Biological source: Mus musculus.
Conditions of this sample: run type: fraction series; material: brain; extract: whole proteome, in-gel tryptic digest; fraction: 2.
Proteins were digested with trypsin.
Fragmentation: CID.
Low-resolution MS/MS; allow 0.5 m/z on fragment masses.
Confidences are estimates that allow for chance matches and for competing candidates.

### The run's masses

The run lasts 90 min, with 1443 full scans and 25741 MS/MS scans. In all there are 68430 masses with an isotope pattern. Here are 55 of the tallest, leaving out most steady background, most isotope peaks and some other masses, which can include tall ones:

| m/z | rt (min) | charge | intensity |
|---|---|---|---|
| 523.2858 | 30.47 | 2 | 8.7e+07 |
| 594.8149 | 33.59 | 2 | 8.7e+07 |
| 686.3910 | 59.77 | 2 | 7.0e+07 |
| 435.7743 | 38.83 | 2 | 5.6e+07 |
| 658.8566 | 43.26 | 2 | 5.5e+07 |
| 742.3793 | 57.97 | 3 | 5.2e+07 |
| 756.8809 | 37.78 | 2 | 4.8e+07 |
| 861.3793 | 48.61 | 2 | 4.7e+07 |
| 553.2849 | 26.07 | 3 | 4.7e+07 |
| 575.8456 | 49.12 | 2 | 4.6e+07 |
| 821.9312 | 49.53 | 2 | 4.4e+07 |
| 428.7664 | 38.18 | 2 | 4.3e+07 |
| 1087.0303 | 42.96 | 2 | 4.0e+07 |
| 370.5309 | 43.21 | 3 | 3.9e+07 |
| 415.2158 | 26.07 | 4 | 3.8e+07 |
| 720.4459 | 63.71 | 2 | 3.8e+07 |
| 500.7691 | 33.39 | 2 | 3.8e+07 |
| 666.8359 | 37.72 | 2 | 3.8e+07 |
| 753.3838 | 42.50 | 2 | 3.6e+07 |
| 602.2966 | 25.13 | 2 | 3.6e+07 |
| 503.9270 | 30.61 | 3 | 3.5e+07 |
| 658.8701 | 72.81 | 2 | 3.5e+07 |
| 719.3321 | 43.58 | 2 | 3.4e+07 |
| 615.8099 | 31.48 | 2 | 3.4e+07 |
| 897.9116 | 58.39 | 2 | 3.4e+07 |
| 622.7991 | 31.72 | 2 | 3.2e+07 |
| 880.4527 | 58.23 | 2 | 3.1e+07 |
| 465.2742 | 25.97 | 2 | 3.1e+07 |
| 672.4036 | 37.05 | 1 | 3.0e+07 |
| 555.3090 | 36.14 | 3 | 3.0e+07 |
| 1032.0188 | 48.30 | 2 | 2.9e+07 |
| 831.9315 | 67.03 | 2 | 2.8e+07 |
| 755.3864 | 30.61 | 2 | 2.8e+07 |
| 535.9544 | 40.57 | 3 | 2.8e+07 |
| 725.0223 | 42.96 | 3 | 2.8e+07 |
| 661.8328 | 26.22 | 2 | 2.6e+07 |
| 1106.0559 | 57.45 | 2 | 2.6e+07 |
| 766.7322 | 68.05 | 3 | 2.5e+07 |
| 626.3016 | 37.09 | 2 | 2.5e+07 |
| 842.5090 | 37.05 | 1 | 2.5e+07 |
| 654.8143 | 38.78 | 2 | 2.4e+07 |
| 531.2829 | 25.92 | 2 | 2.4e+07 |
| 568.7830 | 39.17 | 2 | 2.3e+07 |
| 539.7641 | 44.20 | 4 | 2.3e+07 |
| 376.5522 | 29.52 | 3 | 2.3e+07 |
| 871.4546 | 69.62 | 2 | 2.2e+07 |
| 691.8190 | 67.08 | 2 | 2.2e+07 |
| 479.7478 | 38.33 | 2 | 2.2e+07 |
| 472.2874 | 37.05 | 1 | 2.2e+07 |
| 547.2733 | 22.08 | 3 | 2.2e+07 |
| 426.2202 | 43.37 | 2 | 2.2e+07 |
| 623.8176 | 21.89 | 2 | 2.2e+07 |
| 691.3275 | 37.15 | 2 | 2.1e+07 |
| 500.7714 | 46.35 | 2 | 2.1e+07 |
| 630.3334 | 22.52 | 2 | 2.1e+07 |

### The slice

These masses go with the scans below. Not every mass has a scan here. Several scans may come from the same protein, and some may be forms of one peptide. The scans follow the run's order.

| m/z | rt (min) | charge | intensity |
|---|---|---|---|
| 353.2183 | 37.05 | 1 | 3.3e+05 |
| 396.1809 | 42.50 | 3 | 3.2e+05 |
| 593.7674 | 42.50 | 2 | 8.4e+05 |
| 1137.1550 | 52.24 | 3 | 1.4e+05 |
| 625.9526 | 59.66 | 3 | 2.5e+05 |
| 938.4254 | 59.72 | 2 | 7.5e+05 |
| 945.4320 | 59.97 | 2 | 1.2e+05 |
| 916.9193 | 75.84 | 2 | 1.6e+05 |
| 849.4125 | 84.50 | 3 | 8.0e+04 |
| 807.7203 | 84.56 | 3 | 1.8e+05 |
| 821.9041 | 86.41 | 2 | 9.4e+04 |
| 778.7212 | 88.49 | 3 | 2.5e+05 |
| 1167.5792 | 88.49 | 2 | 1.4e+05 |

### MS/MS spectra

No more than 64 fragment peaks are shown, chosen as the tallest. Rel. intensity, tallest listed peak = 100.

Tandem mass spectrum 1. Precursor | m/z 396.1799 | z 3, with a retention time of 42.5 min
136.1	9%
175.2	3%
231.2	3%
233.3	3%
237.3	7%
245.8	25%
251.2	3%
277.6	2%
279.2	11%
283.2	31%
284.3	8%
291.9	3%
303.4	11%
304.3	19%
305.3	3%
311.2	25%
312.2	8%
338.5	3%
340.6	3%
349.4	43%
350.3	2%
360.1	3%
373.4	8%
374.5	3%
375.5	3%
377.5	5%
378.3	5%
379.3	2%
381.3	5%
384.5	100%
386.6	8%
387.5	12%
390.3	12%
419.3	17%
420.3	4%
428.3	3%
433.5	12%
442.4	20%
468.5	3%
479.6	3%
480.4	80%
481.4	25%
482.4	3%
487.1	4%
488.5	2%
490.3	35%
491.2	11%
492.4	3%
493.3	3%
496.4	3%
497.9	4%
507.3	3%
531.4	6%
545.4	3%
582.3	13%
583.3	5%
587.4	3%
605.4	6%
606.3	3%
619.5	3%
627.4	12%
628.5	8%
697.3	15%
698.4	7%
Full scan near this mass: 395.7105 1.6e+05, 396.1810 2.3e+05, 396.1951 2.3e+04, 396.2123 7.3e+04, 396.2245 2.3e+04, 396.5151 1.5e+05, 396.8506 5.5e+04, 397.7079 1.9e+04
Potential peptides:
#1 RFDYDWER (confidence 99%)
Explained peaks:
ion	m/z
immonium Y	136.1
y1	175.2
y3++	245.8
y4++	303.4
b2 or y2	304.3
b5++	349.4
y5++	384.5
p-H2O+++	390.3
b3	419.3
b3 isotope	420.3
y6++ or b6++	442.4
y3	490.3
y3 isotope	491.2
b4	582.3
b4 isotope	583.3
y4	605.4
y4 isotope	606.3
b5	697.3
b5 isotope	698.4

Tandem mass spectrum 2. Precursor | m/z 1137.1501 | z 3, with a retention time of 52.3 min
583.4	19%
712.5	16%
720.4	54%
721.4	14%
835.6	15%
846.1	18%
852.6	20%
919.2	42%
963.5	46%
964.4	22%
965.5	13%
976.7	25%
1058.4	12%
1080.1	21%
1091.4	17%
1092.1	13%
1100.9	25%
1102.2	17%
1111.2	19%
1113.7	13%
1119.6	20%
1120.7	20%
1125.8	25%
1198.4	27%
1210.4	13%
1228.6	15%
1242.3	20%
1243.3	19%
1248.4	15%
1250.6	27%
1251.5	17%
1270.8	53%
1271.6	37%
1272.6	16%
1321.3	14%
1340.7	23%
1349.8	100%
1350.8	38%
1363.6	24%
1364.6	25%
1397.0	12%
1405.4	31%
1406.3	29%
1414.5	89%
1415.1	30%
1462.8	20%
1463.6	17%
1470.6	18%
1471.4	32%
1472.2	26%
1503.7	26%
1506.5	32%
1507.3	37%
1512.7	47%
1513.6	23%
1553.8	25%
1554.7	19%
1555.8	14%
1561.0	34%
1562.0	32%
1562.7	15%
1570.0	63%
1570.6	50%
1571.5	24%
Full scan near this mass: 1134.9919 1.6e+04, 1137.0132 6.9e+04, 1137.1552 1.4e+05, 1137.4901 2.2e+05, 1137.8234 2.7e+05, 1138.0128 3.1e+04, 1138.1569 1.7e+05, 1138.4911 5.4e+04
Potential peptides:
#1 N[Deamidated]GILAIEGTGSDVDDDM[Oxidation]SGDEKQDNESNVDPR (confidence 75%)
Explained peaks:
ion	m/z
b6	583.4
b7	712.5
y16++	919.2
y17++	976.7
y30+++	1080.1
y19++	1091.4
y21++	1198.4
b13	1228.6
y22++	1242.3
y23++	1270.8
y24++	1321.3
y25++	1349.8
y26++	1414.5
b28++	1462.8
y27++	1470.6
y28++	1506.5
b30++	1570.0

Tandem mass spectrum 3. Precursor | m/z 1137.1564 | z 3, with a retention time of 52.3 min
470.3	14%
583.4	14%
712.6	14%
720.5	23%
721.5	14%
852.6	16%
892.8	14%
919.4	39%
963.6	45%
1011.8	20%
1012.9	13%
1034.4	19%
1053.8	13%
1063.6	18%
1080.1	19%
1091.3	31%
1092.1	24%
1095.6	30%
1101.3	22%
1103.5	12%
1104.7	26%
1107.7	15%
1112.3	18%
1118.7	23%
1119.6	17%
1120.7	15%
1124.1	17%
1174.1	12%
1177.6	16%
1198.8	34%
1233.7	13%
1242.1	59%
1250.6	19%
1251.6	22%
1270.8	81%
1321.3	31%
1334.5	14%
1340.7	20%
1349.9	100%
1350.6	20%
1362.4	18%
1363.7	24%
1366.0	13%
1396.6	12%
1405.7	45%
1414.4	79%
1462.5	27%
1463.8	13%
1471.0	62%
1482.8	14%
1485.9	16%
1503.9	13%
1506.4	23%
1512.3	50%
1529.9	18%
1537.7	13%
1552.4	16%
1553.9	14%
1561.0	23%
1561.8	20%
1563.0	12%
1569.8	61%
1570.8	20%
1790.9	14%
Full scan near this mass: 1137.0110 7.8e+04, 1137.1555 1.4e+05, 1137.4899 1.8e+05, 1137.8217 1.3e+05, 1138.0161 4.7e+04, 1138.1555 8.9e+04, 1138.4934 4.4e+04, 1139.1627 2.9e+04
Potential peptides:
#1 NGILAIEGTGSDVDDDM[Oxidation]SGDEKQDN[Deamidated]ESNVDPR (confidence 50%)
#2 NGILAIEGTGSDVDDDM[Oxidation]SGDEKQ[Deamidated]DNESNVDPR (confidence 15%)
#3 NGILAIEGTGSDVDDDM[Oxidation]SGDEKQDNESN[Deamidated]VDPR (confidence 10%)
The fragments leave the site open.
Explained peaks for the first candidate:
ion	m/z
y16++	919.4
y18++	1034.4
y19++	1092.1
b22++	1118.7
y21++	1198.8
y22-H2O++	1233.7
y23++	1270.8
y24++	1321.3
y25++	1349.9
b26++	1362.4
b27-H2O++	1396.6
b27++	1405.7
y26++	1414.4
y27++	1471.0
b29++	1512.3
b30++	1569.8

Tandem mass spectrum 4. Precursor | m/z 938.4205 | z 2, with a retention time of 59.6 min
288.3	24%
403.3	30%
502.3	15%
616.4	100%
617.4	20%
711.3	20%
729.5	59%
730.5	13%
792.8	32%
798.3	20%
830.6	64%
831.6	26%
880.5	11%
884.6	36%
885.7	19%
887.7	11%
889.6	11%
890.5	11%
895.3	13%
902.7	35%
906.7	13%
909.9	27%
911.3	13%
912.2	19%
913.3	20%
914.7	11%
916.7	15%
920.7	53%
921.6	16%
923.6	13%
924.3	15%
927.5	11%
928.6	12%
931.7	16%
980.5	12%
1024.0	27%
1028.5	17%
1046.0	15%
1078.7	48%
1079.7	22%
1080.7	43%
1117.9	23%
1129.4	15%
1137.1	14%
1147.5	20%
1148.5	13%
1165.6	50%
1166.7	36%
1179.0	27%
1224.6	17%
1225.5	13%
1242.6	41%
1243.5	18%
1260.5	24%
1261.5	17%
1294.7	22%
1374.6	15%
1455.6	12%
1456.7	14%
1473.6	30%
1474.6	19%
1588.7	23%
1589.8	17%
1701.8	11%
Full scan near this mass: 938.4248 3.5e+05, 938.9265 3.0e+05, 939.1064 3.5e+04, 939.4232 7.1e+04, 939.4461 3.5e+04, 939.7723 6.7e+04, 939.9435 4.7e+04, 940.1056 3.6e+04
Potential peptides:
#1 YEC[Carbamidomethyl]EESFTTLNVDIR (confidence 99%)
Explained peaks:
ion	m/z
y2	288.3
y3	403.3
y4	502.3
y5	616.4
y5 isotope	617.4
b5	711.3
y6	729.5
y6 isotope	730.5
y13++	792.8
b6	798.3
y7	830.6
y7 isotope	831.6
y8	931.7
b8-H2O	1028.5
y9	1078.7
y9 isotope	1079.7
b9-H2O	1129.4
b9	1147.5
b9 isotope	1148.5
y10	1165.6
y10 isotope	1166.7
b10-H2O	1242.6
b10-H2O isotope	1243.5
b10	1260.5
b10 isotope	1261.5
y11	1294.7
b11	1374.6
b12-H2O	1455.6
b12-NH3	1456.7
b12	1473.6
b12 isotope	1474.6
b13	1588.7
b13 isotope	1589.8
b14	1701.8

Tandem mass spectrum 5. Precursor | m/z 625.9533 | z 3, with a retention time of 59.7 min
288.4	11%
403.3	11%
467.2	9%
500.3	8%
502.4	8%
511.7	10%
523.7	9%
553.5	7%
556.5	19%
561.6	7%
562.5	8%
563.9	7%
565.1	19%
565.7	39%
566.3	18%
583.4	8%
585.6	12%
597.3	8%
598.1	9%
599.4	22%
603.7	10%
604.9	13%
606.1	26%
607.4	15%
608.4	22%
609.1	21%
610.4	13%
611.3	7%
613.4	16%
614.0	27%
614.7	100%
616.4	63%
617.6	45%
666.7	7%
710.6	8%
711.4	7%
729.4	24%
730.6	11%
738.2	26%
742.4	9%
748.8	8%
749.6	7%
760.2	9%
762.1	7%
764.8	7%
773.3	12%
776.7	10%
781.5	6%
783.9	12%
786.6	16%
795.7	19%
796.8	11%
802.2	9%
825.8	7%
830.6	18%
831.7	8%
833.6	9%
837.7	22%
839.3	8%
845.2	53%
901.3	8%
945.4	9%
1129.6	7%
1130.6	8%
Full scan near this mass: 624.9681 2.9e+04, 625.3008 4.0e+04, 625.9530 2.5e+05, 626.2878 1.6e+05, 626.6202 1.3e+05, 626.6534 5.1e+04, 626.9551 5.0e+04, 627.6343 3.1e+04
The same neutral mass as scan 4, at another charge and at about the same time. The peaks in common include scan 4's y2, y3, y4, y5, y6 and y7.
Potential peptides:
#1 YEC[Carbamidomethyl]EESFTTLNVDIR (confidence 99%)
Explained peaks:
ion	m/z
y2	288.4
y3	403.3
y4	502.4
b8++	523.7
b9-H2O++	565.7
y10++	583.4
y5-NH3	599.4
y5	616.4
y6	729.4
y6 isotope	730.6
y7	830.6
y7 isotope	831.7
b7	945.4
b9-H2O	1129.6

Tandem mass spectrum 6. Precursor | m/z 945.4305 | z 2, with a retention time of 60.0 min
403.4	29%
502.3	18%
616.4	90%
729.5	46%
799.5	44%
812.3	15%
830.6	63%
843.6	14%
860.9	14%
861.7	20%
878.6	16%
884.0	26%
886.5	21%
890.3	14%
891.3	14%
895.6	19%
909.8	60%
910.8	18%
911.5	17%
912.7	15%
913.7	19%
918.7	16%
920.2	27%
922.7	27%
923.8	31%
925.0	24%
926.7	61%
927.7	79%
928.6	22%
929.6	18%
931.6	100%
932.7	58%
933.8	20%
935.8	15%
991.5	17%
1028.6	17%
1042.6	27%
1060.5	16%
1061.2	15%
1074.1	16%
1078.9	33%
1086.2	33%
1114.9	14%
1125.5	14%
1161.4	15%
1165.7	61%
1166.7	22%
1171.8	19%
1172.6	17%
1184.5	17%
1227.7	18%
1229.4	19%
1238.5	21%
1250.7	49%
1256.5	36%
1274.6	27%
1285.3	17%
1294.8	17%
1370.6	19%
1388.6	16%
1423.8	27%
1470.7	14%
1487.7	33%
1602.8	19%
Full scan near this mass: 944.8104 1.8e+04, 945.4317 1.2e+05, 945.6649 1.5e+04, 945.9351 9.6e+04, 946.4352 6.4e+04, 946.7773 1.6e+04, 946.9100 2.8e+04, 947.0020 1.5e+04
Relative to scan 5, this peptide measures about 14.01 Da heavier. The peaks in common include that scan's y3, y4, y5, y6 and y7.
Potential peptides:
#1 YEC[Propionamide]EESFTTLNVDIR (confidence 90%)
Explained peaks:
ion	m/z
y3	403.4
y4	502.3
y5	616.4
y6	729.5
y13++	799.5
b6	812.3
y7	830.6
y8	931.6
y8 isotope	932.7
b8-H2O	1042.6
b8	1060.5
y10	1165.7
y10 isotope	1166.7
b10	1274.6
y11	1294.8
b11-H2O	1370.6
b11	1388.6
y12	1423.8
b12-NH3	1470.7
b12	1487.7
b13	1602.8

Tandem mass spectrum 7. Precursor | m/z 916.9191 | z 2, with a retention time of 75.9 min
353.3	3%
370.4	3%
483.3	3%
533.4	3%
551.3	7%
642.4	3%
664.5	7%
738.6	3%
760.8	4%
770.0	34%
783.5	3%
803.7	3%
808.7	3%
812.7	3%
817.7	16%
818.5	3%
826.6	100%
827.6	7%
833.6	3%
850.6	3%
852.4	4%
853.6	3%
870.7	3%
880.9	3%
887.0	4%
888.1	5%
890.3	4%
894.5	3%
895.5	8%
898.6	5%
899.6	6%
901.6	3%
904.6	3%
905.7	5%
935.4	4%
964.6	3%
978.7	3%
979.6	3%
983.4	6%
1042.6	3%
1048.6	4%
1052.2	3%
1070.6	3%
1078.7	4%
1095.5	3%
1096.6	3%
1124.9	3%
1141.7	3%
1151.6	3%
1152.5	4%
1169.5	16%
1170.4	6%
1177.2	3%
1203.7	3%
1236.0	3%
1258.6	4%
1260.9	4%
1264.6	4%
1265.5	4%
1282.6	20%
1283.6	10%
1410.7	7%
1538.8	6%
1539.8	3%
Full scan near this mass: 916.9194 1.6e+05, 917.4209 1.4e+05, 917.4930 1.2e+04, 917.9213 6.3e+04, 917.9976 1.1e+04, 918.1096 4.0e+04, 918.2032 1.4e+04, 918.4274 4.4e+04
Potential peptides:
#1 NAGATC[Carbamidomethyl]YMNSVIQQLY (confidence 99%)
Explained peaks:
ion	m/z
y4-H2O	533.4
y4	551.3
y5	664.5
y7	850.6
y8	964.6
b9	983.4
y9	1095.5
b11-H2O	1151.6
b11-NH3	1152.5
b11	1169.5
b11 isotope	1170.4
y10	1258.6
b12-H2O	1264.6
b12	1282.6
b12 isotope	1283.6
b13	1410.7
b14	1538.8
b14 isotope	1539.8

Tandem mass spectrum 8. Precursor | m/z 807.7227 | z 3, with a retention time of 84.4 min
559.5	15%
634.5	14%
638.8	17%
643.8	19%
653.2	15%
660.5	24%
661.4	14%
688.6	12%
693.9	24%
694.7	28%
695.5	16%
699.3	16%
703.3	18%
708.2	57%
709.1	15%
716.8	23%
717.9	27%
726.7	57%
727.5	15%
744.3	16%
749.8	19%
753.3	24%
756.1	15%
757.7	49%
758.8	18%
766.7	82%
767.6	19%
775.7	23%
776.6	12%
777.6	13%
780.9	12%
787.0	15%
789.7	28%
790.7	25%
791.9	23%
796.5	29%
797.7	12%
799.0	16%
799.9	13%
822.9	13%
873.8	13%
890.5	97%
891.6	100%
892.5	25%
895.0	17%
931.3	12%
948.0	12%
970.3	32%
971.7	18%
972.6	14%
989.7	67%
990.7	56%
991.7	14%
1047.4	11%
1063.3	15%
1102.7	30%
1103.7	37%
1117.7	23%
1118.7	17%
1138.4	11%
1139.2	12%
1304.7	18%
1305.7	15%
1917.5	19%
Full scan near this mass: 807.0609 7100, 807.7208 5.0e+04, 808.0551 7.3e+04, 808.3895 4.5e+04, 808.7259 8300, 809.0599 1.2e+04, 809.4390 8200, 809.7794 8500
Potential peptides:
#1 EQHDALEFFN[Deamidated]SLVDSLDEALK (confidence 95%)
Explained peaks:
ion	m/z
b9++	559.5
y12++	653.2
b11++	660.5
y6	688.6
b12-H2O++	708.2
b12++	716.8
y13++	726.7
b13-H2O++	757.7
b13++	766.7
y7	775.7
y7 isotope	776.6
y8	890.5
b8	970.3
y9-H2O	971.7
y9	989.7
y10	1102.7
b9	1117.7
b9 isotope	1118.7
b20++	1138.4
y12	1304.7
y12 isotope	1305.7

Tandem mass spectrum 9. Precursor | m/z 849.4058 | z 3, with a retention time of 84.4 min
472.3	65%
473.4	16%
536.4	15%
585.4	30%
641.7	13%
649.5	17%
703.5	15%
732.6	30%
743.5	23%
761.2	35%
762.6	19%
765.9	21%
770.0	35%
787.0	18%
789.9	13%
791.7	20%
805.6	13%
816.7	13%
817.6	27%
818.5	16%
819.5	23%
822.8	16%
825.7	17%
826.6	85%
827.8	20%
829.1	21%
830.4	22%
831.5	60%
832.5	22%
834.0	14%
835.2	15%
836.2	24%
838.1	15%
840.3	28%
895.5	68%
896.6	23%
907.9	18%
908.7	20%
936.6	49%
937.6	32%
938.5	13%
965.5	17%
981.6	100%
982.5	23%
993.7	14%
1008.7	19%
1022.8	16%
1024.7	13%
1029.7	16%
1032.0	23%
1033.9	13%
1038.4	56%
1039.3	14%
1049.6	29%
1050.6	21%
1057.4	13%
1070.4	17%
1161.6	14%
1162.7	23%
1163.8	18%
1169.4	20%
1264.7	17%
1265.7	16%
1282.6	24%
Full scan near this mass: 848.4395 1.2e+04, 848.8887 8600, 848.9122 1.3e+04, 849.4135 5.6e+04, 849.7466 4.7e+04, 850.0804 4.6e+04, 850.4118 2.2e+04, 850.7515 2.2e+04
Compared with scan 7, this peptide measures about 713.37 Da heavier. Shared peaks include scan 7's b11 and b12. Shifted by that mass: scan 7's y4 to 1264.7 (y10 here).
Potential peptides:
#1 NAGATC[Carbamidomethyl]YMNSVIQQLYM[Oxidation]IPSIR (confidence 90%)
Explained peaks:
ion	m/z
y4	472.3
y4 isotope	473.4
y5	585.4
y6	732.6
b14++	770.0
b15-H2O++	817.6
b15++	826.6
y7	895.5
y7 isotope	896.6
b16++	907.9
b17++	981.6
y8	1008.7
b18++	1038.4
b10	1070.4
b11	1169.4
y10	1264.7
y10 isotope	1265.7
b12	1282.6

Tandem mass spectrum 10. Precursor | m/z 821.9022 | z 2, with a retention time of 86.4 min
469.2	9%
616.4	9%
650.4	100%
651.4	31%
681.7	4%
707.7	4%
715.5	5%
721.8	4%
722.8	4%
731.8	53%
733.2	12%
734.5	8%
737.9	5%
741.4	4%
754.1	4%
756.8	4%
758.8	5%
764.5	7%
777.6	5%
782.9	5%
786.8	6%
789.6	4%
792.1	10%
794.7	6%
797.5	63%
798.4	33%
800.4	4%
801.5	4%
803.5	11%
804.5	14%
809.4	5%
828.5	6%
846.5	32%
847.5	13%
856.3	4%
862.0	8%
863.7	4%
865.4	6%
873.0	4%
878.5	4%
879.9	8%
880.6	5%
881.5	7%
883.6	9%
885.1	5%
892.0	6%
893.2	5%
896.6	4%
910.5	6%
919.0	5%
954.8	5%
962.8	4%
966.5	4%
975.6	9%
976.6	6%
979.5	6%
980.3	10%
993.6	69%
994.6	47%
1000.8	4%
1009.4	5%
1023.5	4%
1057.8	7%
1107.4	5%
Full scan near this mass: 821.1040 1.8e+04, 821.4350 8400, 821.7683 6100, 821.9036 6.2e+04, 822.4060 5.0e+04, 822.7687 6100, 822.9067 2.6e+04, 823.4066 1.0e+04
Potential peptides:
#1 ELIDDFIFPASNVY (confidence 80%)
Explained peaks:
ion	m/z
y6	650.4
y6 isotope	651.4
b6-H2O	715.5
b6	733.2
y7	797.5
y7 isotope	798.4
b7-H2O	828.5
b7	846.5
b7 isotope	847.5
y8	910.5
b8-H2O	975.6
b8-H2O isotope	976.6
b8	993.6
b8 isotope	994.6

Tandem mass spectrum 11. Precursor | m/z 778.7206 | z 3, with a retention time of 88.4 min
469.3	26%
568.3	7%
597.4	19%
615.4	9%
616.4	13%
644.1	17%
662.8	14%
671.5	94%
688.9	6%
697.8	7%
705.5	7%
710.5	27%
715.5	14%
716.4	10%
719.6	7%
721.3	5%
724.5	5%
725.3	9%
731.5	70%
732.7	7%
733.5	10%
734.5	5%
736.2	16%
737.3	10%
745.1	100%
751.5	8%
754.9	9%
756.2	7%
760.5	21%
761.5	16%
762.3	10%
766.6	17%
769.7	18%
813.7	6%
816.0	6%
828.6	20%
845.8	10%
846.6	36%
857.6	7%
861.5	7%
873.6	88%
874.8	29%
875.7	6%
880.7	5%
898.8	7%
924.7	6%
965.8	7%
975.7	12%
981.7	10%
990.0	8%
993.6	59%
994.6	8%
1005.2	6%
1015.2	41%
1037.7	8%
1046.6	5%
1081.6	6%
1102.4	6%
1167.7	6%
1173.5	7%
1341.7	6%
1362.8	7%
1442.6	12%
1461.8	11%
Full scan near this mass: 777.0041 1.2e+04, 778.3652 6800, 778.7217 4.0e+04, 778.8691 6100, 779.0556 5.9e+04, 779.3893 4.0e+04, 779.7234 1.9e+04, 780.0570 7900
Potential peptides:
#1 ELIDDFIFPASNVYLQYMR (confidence 99%)
Explained peaks:
ion	m/z
y3	469.3
b5-H2O	568.3
y4	597.4
y11++	671.5
y5	710.5
b6-H2O	715.5
b13++	731.5
b6	733.5
b6 isotope	734.5
y12++	745.1
b7-H2O	828.6
b7	846.6
y6	873.6
y16++	990.0
b8	993.6
b8 isotope	994.6
b17++	1015.2
y17-H2O++	1037.7
y17++	1046.6
y11	1341.7
b12	1362.8
b13	1461.8

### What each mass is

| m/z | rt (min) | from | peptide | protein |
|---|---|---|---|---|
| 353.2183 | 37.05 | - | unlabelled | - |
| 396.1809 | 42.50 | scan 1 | RFDYDWER | Usp9x (or a close relative) |
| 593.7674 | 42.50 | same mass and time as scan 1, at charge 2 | RFDYDWER | Usp9x (or a close relative) |
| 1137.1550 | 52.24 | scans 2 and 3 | N[Deamidated]GILAIEGTGSDVDDDM[Oxidation]SGDEKQDNESNVDPR (uncertain) | Usp9x, if the peptide is right |
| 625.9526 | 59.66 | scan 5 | YEC[Carbamidomethyl]EESFTTLNVDIR | Usp9x (or a close relative) |
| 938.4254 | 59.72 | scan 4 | YEC[Carbamidomethyl]EESFTTLNVDIR | Usp9x (or a close relative) |
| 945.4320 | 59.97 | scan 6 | YEC[Propionamide]EESFTTLNVDIR | Usp9x (or a close relative) |
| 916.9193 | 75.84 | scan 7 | NAGATC[Carbamidomethyl]YMNSVIQQLY | Usp9x (or a close relative) |
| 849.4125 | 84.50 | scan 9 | NAGATC[Carbamidomethyl]YMNSVIQQLYM[Oxidation]IPSIR | Usp9x (or a close relative) |
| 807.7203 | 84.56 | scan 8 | EQHDALEFFN[Deamidated]SLVDSLDEALK | Usp9x |
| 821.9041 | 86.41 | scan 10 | ELIDDFIFPASNVY (uncertain) | Usp9x, if the peptide is right |
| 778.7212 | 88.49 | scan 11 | ELIDDFIFPASNVYLQYMR | Usp9x |
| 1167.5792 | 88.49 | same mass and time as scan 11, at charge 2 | ELIDDFIFPASNVYLQYMR | Usp9x |

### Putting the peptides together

- Scans 1, 4, 5, 6, 7, 8, 9 and 11: 6 peptides of Ubiquitin carboxyl-terminal hydrolase 9X (Usp9x, P70398). These scans cover residues 1461-1479, 1561-1582, 1682-1702, 1731-1745 and 1799-1806 of its 2559 residues. 4 of the peptides could also come from a close relative. Scans 2, 3 and 10 may belong here too.